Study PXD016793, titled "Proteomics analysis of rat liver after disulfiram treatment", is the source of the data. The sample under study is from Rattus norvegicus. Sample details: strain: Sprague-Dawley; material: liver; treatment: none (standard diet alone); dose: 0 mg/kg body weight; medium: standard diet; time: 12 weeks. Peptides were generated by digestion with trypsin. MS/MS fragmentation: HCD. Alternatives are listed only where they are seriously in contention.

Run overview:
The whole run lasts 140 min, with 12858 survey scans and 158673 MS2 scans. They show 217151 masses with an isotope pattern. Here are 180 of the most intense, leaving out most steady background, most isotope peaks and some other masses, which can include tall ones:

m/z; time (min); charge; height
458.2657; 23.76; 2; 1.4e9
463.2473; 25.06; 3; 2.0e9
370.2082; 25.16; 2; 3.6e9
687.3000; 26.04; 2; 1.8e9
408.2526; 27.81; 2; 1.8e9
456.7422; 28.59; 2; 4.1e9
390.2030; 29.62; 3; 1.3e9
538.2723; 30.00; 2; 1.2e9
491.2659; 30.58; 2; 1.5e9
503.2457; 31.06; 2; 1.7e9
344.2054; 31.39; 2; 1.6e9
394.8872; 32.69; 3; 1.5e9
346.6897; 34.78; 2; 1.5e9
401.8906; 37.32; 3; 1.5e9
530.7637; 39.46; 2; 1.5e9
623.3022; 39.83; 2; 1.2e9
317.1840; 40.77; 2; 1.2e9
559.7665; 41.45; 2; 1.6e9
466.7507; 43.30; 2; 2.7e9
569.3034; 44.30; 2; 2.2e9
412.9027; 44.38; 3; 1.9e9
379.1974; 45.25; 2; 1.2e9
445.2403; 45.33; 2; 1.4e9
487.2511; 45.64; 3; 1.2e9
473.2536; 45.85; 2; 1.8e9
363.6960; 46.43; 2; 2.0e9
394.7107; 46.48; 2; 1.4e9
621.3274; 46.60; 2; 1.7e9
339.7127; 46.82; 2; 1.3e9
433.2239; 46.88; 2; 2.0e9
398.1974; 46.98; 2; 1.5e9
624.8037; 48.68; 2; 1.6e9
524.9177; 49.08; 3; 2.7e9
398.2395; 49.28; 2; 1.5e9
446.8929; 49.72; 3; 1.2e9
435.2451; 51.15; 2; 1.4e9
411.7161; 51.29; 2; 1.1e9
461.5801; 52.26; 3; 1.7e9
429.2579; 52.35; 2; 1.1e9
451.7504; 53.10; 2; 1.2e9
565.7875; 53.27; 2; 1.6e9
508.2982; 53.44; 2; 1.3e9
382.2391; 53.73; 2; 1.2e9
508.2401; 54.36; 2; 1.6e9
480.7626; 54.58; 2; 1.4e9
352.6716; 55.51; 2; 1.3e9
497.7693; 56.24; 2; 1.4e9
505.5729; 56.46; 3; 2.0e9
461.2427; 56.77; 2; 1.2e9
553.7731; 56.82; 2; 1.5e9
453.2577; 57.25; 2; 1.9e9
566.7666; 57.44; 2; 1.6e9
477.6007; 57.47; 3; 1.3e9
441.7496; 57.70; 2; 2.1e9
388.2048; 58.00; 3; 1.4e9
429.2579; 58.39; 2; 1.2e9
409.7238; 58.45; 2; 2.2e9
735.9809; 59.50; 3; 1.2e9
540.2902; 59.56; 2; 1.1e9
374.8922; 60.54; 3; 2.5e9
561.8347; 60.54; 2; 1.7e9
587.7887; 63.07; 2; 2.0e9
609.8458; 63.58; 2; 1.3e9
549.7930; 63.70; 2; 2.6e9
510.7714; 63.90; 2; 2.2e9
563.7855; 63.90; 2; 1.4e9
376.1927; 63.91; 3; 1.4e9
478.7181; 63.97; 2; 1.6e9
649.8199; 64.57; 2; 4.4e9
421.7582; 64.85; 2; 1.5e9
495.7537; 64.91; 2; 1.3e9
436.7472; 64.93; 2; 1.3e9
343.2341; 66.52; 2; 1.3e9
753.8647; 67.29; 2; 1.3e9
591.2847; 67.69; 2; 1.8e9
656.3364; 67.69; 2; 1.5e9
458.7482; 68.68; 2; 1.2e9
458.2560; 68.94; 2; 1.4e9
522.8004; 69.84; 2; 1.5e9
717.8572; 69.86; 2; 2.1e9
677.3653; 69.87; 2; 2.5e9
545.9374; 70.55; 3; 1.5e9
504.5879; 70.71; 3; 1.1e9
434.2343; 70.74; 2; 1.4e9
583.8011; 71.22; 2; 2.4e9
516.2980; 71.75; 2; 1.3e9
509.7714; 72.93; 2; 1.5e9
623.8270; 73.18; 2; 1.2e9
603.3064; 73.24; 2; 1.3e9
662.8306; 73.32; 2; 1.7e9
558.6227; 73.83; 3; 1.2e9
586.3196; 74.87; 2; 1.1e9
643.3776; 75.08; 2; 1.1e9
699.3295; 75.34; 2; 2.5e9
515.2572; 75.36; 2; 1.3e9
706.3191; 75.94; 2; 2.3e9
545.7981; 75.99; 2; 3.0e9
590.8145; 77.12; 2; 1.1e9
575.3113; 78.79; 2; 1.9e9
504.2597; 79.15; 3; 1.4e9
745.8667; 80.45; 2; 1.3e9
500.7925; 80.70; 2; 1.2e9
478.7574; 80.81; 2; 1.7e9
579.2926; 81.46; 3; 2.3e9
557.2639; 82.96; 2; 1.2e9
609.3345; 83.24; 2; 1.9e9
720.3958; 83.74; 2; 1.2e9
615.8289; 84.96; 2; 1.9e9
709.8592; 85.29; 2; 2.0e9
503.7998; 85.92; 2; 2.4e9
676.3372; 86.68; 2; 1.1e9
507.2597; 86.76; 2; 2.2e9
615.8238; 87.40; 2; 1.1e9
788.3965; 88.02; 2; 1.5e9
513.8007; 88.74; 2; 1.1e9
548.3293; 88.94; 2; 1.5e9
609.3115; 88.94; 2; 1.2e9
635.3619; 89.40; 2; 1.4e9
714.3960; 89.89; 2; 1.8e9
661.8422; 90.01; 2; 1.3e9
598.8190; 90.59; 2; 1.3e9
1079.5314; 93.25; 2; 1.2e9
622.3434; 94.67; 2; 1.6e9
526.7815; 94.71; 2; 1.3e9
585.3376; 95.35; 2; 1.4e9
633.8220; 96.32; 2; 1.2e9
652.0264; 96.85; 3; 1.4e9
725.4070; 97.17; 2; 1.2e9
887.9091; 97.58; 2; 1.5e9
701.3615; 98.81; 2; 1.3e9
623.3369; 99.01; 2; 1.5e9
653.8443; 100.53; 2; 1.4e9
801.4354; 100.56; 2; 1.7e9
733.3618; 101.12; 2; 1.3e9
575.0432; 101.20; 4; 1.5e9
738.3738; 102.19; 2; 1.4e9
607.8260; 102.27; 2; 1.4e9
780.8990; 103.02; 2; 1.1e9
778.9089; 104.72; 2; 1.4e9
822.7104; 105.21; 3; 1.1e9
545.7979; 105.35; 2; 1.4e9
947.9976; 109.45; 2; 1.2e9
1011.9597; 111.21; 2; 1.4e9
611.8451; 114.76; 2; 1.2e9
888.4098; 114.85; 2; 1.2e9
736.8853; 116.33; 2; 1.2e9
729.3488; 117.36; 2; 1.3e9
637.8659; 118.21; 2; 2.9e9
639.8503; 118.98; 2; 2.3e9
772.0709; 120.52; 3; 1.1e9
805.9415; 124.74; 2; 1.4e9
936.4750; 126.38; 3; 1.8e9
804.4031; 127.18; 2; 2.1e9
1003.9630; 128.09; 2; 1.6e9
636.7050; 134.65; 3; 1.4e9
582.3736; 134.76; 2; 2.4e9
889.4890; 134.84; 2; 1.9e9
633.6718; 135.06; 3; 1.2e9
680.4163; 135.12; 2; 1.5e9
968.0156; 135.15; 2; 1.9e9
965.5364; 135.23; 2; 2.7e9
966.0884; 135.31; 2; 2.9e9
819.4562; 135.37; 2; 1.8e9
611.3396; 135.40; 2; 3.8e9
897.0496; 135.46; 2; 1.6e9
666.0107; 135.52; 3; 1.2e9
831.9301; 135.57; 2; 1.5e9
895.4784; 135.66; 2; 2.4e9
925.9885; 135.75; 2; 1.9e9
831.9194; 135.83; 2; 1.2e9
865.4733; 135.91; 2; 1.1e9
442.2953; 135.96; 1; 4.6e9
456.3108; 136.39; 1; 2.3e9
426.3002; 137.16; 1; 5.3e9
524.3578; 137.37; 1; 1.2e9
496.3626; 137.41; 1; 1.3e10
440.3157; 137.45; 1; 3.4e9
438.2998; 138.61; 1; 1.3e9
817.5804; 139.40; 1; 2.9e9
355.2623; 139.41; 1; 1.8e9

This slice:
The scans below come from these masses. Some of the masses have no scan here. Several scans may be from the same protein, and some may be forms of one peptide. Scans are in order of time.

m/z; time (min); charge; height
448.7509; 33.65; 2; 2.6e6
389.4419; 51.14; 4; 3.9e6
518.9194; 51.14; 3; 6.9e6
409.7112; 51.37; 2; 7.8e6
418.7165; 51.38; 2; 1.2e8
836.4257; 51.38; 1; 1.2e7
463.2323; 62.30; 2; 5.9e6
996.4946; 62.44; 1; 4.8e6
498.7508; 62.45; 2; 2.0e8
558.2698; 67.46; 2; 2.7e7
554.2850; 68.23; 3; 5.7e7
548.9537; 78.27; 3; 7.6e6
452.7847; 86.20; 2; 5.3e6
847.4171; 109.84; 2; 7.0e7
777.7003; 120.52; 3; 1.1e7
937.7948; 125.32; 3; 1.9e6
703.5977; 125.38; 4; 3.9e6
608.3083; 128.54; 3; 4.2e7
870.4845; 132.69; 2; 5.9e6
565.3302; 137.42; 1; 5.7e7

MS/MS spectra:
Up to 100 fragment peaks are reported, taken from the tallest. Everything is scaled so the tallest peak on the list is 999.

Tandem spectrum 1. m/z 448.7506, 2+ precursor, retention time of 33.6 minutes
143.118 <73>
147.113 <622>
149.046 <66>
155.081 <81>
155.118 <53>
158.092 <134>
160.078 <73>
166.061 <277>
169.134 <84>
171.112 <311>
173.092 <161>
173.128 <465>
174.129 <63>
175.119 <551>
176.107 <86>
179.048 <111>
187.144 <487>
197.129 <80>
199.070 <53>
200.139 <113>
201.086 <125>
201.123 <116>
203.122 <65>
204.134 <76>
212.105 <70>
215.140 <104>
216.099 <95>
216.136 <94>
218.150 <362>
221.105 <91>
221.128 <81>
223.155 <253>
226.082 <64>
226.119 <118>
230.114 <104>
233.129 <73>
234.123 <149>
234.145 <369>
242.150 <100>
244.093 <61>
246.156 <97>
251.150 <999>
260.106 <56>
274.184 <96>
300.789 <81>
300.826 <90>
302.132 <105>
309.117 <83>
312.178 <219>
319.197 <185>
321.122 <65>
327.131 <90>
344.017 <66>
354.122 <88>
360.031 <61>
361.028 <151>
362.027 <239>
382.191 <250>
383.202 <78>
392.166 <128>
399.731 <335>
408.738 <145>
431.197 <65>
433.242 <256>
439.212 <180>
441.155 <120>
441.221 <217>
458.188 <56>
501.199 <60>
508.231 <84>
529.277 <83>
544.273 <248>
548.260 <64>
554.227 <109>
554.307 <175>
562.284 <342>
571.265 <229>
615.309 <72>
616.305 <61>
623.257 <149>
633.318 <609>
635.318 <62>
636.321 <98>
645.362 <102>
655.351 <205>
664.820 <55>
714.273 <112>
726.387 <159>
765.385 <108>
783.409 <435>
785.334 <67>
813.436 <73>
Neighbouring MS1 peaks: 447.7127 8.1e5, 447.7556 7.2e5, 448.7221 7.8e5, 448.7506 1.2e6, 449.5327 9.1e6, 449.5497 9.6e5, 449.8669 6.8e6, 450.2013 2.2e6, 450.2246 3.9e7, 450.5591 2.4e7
Fragment ions: a2 at 143.118 | y1-NH3 at 158.092 | b2 at 171.112 | y1 at 175.119 | b3 at 242.150 | y2 at 312.178 | y7-H2O²⁺ at 383.202 | y3 at 441.221 | y4 at 554.307 | y5 at 655.351 | y6 at 726.387 | y7 at 783.409
ID: LGATLEHR
Conf.: 99%

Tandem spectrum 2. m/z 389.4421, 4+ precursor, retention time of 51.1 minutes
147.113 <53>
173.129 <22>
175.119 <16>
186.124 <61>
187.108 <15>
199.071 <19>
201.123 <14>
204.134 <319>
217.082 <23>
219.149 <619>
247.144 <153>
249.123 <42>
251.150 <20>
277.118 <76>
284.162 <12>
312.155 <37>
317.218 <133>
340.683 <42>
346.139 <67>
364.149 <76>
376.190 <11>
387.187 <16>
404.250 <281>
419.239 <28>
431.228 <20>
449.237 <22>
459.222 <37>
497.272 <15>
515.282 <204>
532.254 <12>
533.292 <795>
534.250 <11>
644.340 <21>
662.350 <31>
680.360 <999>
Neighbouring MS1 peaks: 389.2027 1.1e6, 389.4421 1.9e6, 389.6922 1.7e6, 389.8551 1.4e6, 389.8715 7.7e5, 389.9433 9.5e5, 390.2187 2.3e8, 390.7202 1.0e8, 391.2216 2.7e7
Fragment ions: y1 at 175.119 | b2 at 251.150 | y3 at 419.239 | y10-NH3²⁺ at 534.250
ID: LHYGTDPGTGHPFR
Conf.: 60%

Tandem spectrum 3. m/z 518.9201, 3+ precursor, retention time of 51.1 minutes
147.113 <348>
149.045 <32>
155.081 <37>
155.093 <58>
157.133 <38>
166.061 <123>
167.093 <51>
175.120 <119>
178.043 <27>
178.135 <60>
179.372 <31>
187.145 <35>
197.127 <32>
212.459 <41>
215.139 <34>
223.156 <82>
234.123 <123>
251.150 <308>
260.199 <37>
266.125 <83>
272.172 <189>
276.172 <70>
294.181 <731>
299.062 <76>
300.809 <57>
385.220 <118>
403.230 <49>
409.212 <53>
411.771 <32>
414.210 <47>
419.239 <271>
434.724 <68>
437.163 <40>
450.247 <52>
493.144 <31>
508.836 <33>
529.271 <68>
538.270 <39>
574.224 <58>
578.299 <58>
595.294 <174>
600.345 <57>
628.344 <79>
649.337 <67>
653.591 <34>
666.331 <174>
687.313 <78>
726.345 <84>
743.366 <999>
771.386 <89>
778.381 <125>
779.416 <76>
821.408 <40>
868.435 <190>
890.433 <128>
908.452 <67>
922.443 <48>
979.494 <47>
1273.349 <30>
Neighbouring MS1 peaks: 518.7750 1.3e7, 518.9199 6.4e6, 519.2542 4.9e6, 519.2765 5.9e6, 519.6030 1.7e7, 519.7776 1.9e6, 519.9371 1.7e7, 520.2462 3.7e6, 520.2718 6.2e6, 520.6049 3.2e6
Fragment ions: y1 at 175.120 | a2 at 223.156 | b2 at 251.150 | b3 at 414.210 | y3 at 419.239 | y8²⁺ at 434.724 | b6 at 687.313 | y7 at 771.386 | y8 at 868.435
ID: LHYGTDPGTGHPFR
Conf.: 90%

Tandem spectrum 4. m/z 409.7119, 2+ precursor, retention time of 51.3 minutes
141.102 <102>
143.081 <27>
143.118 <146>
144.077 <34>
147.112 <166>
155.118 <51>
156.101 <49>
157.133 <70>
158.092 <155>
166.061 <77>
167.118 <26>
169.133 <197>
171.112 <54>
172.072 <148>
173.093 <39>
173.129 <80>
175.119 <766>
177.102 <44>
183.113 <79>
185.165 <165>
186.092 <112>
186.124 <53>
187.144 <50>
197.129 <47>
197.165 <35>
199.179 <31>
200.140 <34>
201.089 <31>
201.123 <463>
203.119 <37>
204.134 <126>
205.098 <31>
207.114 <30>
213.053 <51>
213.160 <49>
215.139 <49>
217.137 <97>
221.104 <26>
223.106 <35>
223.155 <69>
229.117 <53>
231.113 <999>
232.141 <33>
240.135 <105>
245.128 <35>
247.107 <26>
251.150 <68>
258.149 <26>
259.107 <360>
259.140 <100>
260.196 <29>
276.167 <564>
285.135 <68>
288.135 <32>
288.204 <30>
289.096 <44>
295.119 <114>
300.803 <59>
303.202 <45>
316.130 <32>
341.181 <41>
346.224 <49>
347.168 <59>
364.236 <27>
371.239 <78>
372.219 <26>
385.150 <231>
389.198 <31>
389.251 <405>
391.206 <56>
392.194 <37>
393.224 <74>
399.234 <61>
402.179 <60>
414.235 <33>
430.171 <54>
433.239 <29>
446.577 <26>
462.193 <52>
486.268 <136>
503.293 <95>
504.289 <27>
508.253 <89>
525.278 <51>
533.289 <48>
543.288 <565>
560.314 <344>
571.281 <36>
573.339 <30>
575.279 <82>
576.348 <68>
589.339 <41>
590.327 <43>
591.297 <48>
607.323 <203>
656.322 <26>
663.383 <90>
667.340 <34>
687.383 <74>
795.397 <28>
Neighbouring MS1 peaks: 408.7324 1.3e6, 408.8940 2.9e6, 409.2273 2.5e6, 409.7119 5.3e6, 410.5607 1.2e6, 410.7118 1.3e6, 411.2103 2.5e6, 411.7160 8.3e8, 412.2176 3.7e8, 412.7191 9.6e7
Fragment ions: GN-CO internal at 144.077 | y1-NH3 at 158.092 | GN internal at 172.072 | y1 at 175.119 | FG-CO internal at 177.102 | LT-CO internal at 187.144 | LT-H2O internal at 197.129 | FG internal at 205.098 | LT internal at 215.139 | a2 at 231.113 | b2 at 259.107 | y2-NH3 at 259.140 | y2 at 276.167 | a3 at 288.135 | b3 at 316.130 | y3-H2O at 371.239 | y3 at 389.251 | a4 at 402.179 | b4 at 430.171 | y4-NH3 at 486.268 | y4 at 503.293 | y5-NH3 at 543.288 | y5 at 560.314
ID: [Glu->pyro-Glu]-EFGNLTR
Conf.: 65%
Other candidates: [Glu->pyro-Glu]-EFGNITR (5%)

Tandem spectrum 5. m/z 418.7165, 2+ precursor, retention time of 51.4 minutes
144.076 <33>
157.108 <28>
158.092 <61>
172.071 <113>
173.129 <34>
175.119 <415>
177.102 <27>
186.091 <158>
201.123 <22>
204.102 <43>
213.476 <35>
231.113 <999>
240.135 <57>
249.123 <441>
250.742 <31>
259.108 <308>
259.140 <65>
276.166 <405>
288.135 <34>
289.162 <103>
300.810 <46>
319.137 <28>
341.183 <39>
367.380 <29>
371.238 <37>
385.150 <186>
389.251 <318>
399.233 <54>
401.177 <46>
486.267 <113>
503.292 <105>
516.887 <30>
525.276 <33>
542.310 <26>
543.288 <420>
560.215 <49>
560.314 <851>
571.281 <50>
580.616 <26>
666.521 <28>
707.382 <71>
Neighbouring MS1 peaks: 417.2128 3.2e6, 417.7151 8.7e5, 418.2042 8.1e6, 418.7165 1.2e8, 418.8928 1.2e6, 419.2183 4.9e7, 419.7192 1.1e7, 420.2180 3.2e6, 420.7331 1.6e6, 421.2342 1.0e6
Fragment ions: GN-CO internal at 144.076 | y1-H2O at 157.108 | y1-NH3 at 158.092 | GN internal at 172.071 | y1 at 175.119 | a2 at 249.123 | b2-H2O at 259.108 | y2-NH3 at 259.140 | y2 at 276.166 | FGN internal at 319.137 | y3-H2O at 371.238 | y3 at 389.251 | y4-NH3 at 486.267 | y4 at 503.292 | y5-NH3 at 543.288 | y5 at 560.314 | y6 at 707.382
ID: EFGNLTR
Conf.: 95%

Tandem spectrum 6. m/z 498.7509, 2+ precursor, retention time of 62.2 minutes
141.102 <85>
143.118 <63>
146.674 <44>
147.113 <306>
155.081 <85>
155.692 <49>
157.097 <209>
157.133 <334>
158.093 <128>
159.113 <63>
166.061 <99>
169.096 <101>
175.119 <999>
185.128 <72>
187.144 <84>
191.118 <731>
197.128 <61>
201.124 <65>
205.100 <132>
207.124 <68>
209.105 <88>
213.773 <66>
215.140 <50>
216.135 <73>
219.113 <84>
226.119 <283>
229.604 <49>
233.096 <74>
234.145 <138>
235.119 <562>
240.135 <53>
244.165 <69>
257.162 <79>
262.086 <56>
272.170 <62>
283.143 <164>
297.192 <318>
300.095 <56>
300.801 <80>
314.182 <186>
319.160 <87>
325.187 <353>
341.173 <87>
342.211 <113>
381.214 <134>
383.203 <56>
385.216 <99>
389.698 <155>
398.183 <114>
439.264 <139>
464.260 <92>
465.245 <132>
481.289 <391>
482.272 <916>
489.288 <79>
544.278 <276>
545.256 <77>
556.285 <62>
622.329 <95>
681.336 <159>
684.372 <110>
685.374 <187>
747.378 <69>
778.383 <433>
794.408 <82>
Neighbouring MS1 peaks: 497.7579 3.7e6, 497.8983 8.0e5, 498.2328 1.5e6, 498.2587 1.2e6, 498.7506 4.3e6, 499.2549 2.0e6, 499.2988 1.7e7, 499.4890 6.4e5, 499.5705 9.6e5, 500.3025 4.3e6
Fragment ions: y1 at 147.113 | a2 at 191.118 | y2-H2O at 216.135 | b2 at 219.113 | y2 at 234.145 | y5²⁺ at 341.173 | y3 at 381.214 | y6²⁺ at 389.698 | PHY internal at 398.183 | y4 at 544.278 | y5 at 681.336 | y6 at 778.383
ID: AFPHYFSK
Conf.: 99%

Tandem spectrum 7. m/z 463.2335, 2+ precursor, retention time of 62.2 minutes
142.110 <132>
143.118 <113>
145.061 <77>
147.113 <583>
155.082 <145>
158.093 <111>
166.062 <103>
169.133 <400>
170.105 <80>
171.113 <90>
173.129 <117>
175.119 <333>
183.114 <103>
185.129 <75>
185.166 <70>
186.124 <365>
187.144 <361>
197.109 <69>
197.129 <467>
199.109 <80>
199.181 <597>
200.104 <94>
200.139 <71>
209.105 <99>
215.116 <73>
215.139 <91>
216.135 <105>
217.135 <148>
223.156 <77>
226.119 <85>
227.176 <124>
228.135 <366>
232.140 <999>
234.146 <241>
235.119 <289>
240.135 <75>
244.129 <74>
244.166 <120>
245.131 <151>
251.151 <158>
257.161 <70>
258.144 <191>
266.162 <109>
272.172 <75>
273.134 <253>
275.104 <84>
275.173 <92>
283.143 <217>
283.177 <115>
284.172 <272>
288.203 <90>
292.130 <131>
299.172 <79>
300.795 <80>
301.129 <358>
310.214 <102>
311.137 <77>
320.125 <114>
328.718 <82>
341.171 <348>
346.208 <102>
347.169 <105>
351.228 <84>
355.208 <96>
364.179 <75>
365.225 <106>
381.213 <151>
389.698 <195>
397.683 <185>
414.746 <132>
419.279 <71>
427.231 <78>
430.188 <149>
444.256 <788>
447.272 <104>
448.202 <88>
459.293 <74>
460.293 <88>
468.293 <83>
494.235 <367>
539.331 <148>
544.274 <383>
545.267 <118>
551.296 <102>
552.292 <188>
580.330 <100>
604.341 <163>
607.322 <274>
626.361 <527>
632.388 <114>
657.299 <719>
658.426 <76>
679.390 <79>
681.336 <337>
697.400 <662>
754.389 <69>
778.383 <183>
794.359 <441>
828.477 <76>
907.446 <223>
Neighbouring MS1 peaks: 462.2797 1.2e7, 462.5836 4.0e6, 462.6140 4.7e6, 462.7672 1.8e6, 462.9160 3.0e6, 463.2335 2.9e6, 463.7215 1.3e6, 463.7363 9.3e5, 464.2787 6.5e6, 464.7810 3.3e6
Relative to scan 6, this peptide measures about 71.03 Da lighter. The peaks in common include scan 6's y1, y2, y3, y4, y5, y5²⁺, y6 and y6²⁺.
Fragment ions: y1 at 147.113 | y2-H2O at 216.135 | a2 at 217.135 | y2 at 234.146 | b2 at 245.131 | b4²⁺ at 273.134 | y5²⁺ at 341.171 | b3-H2O at 364.179 | y3 at 381.213 | y6²⁺ at 389.698 | y4 at 544.274 | y5 at 681.336 | y6 at 778.383
ID: FPHYFSK
Conf.: 99%

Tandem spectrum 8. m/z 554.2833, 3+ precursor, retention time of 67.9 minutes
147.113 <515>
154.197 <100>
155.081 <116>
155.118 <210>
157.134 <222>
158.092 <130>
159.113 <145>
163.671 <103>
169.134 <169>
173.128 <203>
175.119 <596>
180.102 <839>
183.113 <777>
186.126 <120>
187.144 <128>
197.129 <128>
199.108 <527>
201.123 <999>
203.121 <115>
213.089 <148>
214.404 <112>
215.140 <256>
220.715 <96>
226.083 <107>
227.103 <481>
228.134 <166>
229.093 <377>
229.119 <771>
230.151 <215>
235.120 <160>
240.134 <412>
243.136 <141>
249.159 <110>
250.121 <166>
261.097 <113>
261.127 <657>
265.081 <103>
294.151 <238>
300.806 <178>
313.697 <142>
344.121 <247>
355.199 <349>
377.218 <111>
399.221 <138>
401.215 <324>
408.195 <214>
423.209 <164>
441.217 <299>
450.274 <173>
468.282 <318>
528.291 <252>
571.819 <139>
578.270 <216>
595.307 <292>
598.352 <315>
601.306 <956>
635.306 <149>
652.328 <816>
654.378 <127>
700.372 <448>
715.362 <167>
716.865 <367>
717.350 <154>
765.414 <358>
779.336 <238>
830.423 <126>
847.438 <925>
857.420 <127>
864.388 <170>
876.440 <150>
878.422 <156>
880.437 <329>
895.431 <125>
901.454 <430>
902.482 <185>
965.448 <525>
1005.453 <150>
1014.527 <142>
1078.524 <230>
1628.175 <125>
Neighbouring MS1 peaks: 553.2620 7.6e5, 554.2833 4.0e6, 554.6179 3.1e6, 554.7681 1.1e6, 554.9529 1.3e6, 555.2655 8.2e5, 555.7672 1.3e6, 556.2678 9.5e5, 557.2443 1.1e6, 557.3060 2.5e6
Fragment ions: y1 at 147.113 | a2 at 201.123 | b2 at 229.119 | y2-CH4SO at 230.151 | y2 at 294.151 | PEK internal at 355.199 | y3-CH4SO at 377.218 | y3 at 441.217 | PEKL internal at 468.282 | y4 at 578.270 | y10-NH3²⁺ at 595.307 | PEKLSV internal at 654.378 | y12²⁺ at 716.865 | b7-H2O at 765.414 | y6 at 779.336 | y7 at 878.422 | y8-CH4SO at 901.454 | y8 at 965.448 | y9 at 1078.524
ID: IDPEKLSVNSHFM[Oxidation]K
Conf.: 99%
Probably mixed in: IM[Oxidation]FVGGPNTR, charge 2, m/z 554.28; its peaks: y1 at 175.119 | b2 at 261.127 | b3 at 408.195 | y6 at 601.306 | y7 at 700.372 | y8 at 847.438

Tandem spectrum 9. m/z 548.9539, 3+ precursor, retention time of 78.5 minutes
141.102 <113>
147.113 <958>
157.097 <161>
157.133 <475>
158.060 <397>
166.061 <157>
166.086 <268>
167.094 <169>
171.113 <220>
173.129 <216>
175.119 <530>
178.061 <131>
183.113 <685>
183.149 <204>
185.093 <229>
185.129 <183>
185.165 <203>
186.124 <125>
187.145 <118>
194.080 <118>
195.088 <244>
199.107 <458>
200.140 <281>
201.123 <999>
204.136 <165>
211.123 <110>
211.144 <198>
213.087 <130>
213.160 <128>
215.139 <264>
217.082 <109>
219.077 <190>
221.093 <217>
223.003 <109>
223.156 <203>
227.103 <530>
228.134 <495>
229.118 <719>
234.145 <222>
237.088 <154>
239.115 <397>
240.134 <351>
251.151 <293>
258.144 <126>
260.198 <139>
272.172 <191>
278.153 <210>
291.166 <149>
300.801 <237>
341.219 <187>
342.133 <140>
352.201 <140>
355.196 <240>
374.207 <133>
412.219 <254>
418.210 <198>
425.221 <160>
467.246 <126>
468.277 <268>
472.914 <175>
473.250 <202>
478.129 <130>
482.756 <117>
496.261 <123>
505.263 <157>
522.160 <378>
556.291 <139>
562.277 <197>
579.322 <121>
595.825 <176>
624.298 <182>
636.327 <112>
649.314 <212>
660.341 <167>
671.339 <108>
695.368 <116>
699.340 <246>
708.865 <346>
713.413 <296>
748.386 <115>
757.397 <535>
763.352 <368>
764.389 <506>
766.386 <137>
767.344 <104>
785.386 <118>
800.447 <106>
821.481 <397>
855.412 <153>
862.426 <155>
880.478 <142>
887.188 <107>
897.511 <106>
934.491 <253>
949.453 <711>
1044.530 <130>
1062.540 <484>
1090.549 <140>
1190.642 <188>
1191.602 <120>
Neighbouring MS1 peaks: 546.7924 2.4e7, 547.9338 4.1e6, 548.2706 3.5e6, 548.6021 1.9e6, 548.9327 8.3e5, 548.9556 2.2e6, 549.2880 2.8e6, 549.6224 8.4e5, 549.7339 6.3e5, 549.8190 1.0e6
Relative to scan 8, this peptide measures about 15.99 Da lighter. Recurring here: that scan's b2 and y1. Moved by the same mass: that scan's y3 to 425.221, y4 to 562.277, y6 to 763.352, y7 to 862.426, y8 to 949.453.
Fragment ions: y1 at 147.113 | a2 at 201.123 | b2 at 229.118 | y2 at 278.153 | PEK internal at 355.196 | y3 at 425.221 | y12³⁺ at 472.914 | y12³⁺ 13C at 473.250 | y4 at 562.277 | y10²⁺ at 595.825 | y5 at 649.314 | y11²⁺ at 660.341 | y12²⁺ at 708.865 | y6 at 763.352 | y13²⁺ at 766.386 | y7 at 862.426 | y8 at 949.453 | y9-H2O at 1044.530 | y9 at 1062.540 | y10 at 1190.642
ID: IDPEKLSVNSHFMK
Conf.: 99%

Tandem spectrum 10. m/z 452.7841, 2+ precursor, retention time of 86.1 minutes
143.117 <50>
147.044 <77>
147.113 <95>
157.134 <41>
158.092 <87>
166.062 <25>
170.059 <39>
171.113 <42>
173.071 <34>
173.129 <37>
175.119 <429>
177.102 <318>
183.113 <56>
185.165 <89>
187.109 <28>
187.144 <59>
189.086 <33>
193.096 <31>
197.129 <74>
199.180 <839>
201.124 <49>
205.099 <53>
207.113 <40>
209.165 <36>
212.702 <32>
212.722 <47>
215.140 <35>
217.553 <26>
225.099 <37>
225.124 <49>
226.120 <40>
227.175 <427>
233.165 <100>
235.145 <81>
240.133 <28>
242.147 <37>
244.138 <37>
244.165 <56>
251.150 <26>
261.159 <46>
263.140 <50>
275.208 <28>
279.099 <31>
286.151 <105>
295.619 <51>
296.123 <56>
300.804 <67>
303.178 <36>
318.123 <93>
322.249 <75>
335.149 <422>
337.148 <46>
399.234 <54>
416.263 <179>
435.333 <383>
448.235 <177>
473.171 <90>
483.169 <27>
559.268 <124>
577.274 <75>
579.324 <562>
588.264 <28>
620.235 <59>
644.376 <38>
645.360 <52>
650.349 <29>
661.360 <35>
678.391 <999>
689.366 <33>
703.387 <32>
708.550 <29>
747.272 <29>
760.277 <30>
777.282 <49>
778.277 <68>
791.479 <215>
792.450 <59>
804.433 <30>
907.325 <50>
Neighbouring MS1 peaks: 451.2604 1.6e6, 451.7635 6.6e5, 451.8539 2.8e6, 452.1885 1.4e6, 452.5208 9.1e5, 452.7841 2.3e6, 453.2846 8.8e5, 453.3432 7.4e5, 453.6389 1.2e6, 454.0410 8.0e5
Fragment ions: y1-NH3 at 158.092 | y1 at 175.119 | a2 at 199.180 | b2-H2O at 209.165 | b2 at 227.175 | VY-CO internal at 235.145 | VY internal at 263.140 | y2-NH3 at 286.151 | y2 at 303.178 | y3-NH3 at 399.234 | y3 at 416.263 | y4 at 579.324 | y5-NH3 at 661.360 | y5 at 678.391 | y6 at 791.479
ID: LLVYLQR
Conf.: 99%

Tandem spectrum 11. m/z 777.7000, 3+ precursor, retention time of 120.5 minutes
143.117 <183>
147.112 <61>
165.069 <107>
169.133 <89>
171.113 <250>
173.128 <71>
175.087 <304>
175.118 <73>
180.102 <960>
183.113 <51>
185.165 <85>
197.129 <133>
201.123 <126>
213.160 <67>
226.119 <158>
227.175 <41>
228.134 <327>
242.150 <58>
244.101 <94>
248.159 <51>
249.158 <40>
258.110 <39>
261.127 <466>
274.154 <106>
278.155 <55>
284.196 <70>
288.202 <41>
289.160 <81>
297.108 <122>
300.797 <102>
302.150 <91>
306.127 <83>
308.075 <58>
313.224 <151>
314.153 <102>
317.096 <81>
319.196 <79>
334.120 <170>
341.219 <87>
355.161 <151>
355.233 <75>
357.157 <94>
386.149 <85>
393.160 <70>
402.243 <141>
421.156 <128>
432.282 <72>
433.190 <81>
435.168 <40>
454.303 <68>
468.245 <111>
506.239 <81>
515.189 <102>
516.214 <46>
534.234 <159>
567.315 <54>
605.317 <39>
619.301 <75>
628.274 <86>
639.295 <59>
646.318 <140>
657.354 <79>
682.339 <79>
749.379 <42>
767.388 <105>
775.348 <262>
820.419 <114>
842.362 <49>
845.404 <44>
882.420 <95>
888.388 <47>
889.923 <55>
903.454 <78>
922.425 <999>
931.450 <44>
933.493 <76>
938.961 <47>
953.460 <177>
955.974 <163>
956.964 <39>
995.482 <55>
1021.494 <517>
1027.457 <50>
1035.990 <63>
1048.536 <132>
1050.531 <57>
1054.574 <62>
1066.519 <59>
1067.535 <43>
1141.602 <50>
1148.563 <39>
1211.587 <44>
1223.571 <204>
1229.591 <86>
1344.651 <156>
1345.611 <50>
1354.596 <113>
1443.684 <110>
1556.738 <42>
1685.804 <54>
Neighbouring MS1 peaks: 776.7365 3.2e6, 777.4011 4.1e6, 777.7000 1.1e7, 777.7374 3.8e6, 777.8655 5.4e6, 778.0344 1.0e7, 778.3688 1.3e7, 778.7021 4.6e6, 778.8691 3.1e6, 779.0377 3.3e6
Fragment ions: b2-CH4SO at 197.129 | b2 at 261.127 | y2 at 297.108 | b3-CH4SO at 357.157 | a3 at 393.160 | b3 at 421.156 | y5 at 639.295 | y6-H2O at 749.379 | y6 at 767.388 | y7 at 882.420 | b7 at 888.388 | y8 at 953.460 | y16²⁺ at 955.974 | y17-NH3²⁺ at 1027.457 | y17²⁺ at 1035.990 | y9-H2O at 1048.536 | y10-H2O at 1211.587 | y10 at 1229.591 | y11 at 1344.651 | y12 at 1443.684 | y14 at 1685.804
ID: LM[Oxidation]C[Carbamidomethyl]PQEIVDYIADKKDVYD
Conf.: 99%

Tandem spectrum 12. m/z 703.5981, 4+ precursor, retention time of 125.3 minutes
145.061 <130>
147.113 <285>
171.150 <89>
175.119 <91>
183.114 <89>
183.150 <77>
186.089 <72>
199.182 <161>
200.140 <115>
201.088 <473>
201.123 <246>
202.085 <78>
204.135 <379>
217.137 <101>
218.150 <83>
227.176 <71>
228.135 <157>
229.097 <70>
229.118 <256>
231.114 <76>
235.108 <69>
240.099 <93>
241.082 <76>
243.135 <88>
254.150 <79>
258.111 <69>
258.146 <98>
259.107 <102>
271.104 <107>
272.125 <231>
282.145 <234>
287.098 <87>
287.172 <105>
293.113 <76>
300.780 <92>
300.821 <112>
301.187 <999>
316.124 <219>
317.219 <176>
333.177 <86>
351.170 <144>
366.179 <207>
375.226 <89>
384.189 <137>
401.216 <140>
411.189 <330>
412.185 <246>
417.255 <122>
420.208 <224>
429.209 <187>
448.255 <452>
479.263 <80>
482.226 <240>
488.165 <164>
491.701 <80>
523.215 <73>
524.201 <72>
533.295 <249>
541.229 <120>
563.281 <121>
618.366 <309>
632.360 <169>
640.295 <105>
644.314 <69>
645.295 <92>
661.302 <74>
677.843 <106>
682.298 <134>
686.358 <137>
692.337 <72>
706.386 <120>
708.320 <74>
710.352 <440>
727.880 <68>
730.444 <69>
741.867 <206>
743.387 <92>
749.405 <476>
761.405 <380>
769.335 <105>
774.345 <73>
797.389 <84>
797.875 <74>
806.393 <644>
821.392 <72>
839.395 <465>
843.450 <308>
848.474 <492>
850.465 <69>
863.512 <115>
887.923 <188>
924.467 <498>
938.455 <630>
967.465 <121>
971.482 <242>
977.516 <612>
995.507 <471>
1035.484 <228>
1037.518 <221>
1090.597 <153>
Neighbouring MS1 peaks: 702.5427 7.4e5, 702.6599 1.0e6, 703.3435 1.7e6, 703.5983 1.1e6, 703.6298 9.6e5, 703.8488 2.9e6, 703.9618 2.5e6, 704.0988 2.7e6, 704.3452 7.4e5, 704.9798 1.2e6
Fragment ions: y1 at 147.113 | a2 at 201.123 | y2 at 204.135 | b2 at 229.118 | y5²⁺ at 282.145 | y3 at 301.187 | b3 at 366.179 | y4 at 448.255 | b4 at 479.263 | y5 at 563.281 | PELDGQ internal at 640.295 | b12²⁺ at 677.843 | y6-H2O at 692.337 | b6 at 706.386 | y6 at 710.352 | b13²⁺ at 741.867 | b14-H2O²⁺ at 797.389 | b14-NH3²⁺ at 797.875 | b14²⁺ at 806.393 | y7-H2O at 821.392 | y7 at 839.395 | b7 at 843.450 | b15²⁺ at 887.923 | y8 at 938.455
ID: VEHINLHPELDGQEYVVEFDFPGK
Conf.: 99%

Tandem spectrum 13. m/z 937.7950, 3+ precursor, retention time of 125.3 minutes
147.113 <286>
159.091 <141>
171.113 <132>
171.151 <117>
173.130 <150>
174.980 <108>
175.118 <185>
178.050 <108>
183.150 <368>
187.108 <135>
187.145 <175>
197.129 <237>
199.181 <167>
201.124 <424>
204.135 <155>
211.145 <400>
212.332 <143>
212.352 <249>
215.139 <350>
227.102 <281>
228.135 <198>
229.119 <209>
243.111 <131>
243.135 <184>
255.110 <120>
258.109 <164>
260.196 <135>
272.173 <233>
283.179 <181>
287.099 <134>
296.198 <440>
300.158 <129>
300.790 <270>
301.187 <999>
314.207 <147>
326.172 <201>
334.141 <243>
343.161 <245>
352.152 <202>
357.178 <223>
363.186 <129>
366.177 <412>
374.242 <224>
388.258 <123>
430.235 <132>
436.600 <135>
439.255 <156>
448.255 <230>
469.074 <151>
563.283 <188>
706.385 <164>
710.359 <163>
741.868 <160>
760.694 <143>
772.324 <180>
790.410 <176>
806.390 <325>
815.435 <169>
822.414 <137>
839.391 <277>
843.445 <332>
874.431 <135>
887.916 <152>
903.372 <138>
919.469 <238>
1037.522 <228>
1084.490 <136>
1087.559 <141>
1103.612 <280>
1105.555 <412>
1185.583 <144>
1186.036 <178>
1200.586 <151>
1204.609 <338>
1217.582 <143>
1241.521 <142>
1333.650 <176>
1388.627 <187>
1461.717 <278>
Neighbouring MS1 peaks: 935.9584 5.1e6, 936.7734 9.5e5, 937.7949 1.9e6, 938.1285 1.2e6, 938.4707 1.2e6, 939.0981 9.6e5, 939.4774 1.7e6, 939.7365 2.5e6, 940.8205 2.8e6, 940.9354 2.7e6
Same neutral mass as scan 12, at another charge and at about the same time. Shared peaks include that scan's b15²⁺, y1, y2, y3, y4, y5, y6 and y7.
Fragment ions: y1 at 147.113 | y2-NH3 at 187.108 | a2 at 201.124 | y2 at 204.135 | b2 at 229.119 | y3 at 301.187 | b3 at 366.177 | y4 at 448.255 | y5 at 563.283 | b6 at 706.385 | y6 at 710.359 | b13²⁺ at 741.868 | b14²⁺ at 806.390 | y7 at 839.391 | b7 at 843.445 | b15²⁺ at 887.916 | y9 at 1037.522 | y10 at 1200.586
ID: VEHINLHPELDGQEYVVEFDFPGK
Conf.: 99%

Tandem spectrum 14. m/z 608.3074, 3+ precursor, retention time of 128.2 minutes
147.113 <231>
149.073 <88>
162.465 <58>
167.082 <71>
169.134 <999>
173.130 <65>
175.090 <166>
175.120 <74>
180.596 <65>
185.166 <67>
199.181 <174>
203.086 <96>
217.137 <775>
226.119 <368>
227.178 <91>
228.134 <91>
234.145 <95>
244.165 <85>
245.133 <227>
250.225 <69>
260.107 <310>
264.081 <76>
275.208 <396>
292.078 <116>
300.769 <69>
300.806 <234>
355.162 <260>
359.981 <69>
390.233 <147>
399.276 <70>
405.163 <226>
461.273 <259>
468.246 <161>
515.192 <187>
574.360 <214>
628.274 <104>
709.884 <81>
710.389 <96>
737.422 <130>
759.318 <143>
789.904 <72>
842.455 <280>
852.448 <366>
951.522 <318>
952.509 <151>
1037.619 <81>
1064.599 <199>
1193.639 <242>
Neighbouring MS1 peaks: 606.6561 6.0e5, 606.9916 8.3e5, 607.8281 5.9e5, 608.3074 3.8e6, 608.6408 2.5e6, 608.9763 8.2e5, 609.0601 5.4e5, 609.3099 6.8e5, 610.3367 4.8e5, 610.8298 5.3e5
Fragment ions: y1 at 147.113 | a2 at 217.137 | PQ internal at 226.119 | b2 at 245.133 | y2 at 275.208 | MC[Carbamidomethyl] internal at 292.078 | PQE internal at 355.162 | y3 at 390.233 | b3 at 405.163 | y4 at 461.273 | PQEI internal at 468.246 | C[Carbamidomethyl]PQE internal at 515.192 | y5 at 574.360 | y12²⁺ at 709.884 | y12²⁺ 13C at 710.389 | y6 at 737.422 | b6 at 759.318 | y13²⁺ at 789.904 | y7 at 852.448 | y8 at 951.522 | y9 at 1064.599 | y10 at 1193.639
ID: LMC[Carbamidomethyl]PQEIVDYIADKK
Conf.: 99%

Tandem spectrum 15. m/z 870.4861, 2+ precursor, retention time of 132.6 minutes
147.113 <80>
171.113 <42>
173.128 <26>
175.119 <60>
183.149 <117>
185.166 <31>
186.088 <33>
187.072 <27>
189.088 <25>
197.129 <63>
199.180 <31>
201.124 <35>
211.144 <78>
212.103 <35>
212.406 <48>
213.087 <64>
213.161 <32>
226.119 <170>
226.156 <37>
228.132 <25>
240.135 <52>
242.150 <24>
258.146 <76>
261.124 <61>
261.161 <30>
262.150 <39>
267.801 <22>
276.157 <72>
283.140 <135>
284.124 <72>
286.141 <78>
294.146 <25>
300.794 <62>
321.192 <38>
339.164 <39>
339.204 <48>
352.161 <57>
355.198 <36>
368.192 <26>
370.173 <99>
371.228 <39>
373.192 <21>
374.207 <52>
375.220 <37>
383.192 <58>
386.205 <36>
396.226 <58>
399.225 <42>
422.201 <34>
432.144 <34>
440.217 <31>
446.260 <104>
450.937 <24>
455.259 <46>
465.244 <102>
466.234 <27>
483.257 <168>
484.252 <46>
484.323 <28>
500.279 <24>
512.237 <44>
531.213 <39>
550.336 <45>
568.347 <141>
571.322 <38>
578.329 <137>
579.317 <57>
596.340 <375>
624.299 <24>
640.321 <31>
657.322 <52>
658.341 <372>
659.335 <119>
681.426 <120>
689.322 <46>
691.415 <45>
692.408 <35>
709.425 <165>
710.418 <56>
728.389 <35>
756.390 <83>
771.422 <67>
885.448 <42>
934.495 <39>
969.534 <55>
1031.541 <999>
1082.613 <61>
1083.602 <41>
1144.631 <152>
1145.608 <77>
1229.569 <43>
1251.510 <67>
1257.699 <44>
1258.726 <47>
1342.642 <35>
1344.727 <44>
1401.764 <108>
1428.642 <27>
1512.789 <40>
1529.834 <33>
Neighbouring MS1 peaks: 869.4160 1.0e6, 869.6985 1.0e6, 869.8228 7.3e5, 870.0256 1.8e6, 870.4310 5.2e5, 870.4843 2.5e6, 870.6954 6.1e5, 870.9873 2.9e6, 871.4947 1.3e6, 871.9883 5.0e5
Fragment ions: y1 at 147.113 | AV internal at 171.113 | SL-CO internal at 173.128 | a2 at 183.149 | QG internal at 186.088 | DA internal at 187.072 | SL internal at 201.124 | b2 at 211.144 | PD internal at 213.087 | PQ internal at 226.119 | y2-H2O at 258.146 | PY internal at 261.124 | y2 at 276.157 | PQG internal at 283.140 | PDA internal at 284.124 | DAV internal at 286.141 | b3-H2O at 321.192 | b3 at 339.204 | PQGS internal at 370.173 | GSLI internal at 371.228 | IPY internal at 374.207 | y3 at 375.220 | PDAV internal at 383.192 | QGSL internal at 386.205 | b4 at 396.226 | y4 at 446.260 | a5 at 455.259 | b5-H2O at 465.244 | b5-NH3 at 466.234 | b5 at 483.257 | PDAVE internal at 512.237 | a6 at 568.347 | b6-H2O at 578.329 | b6-NH3 at 579.317 | b6 at 596.340 | y6-H2O at 640.321 | PYLPDA internal at 657.322 | y6 at 658.341 | a7 at 681.426 | b7-H2O at 691.415 | b7-NH3 at 692.408 | b7 at 709.425 | y7 at 771.422 | y8 at 934.495 | b9 at 969.534 | y9 at 1031.541 | b10 at 1082.613 | y10 at 1144.631 | y11 at 1257.699 | y12 at 1344.727 | y13 at 1401.764 | y14-NH3 at 1512.789 | y14 at 1529.834
ID: LPQGSLIPYLPDAVEK
Conf.: 99%

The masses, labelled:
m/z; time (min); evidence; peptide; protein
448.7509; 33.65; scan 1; LGATLEHR; Thtpa
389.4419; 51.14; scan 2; LHYGTDPGTGHPFR (uncertain); FAD synthase (A6J6F7), if the peptide is right
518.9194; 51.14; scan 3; LHYGTDPGTGHPFR; FAD synthase (A6J6F7)
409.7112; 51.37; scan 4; [Glu->pyro-Glu]-EFGNLTR (uncertain); Uqcrq (or a close relative), if the peptide is right
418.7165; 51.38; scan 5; EFGNLTR; Uqcrq (or a close relative)
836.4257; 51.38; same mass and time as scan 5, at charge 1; EFGNLTR; Uqcrq (or a close relative)
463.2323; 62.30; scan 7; FPHYFSK; Uqcrq
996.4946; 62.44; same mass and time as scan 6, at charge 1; AFPHYFSK; Uqcrq
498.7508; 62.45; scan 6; AFPHYFSK; Uqcrq
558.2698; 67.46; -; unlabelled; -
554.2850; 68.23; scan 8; IDPEKLSVNSHFM[Oxidation]K; Ndufab1
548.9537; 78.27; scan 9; IDPEKLSVNSHFMK; Ndufab1
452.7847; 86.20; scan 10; LLVYLQR; Thtpa
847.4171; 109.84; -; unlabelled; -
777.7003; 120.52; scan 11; LM[Oxidation]C[Carbamidomethyl]PQEIVDYIADKKDVYD; Ndufab1
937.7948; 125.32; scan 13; VEHINLHPELDGQEYVVEFDFPGK; Top1
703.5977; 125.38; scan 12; VEHINLHPELDGQEYVVEFDFPGK; Top1
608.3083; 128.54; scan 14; LMC[Carbamidomethyl]PQEIVDYIADKK; Ndufab1
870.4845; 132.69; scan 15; LPQGSLIPYLPDAVEK; FAD synthase (A6J6F7)
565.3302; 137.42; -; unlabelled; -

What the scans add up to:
- Scans 1 and 10: 2 peptides of Thiamine-triphosphatase (Thtpa, Q8CGV7). These scans cover residues 25-32 and 194-200 of its 224 residues.
- Scans 3 and 15: 2 peptides of FAD synthase (rCG_62600, A6J6F7). These scans cover residues 132-145 and 249-264 of its 552 residues. Scan 2 may belong here too.
- Scans 5, 6 and 7: 3 peptides of Cytochrome b-c1 complex subunit 8 (Uqcrq, Q7TQ16). These scans cover residues 4-10 and 26-33 of its 82 residues. 1 of the peptides could also come from a close relative. Scan 4 may belong here too.
- Scans 8, 9, 11 and 14: 3 peptides of Acyl carrier protein (Ndufab1, A6I8V9). These scans cover residues 93-106 and 138-156 of its 156 residues.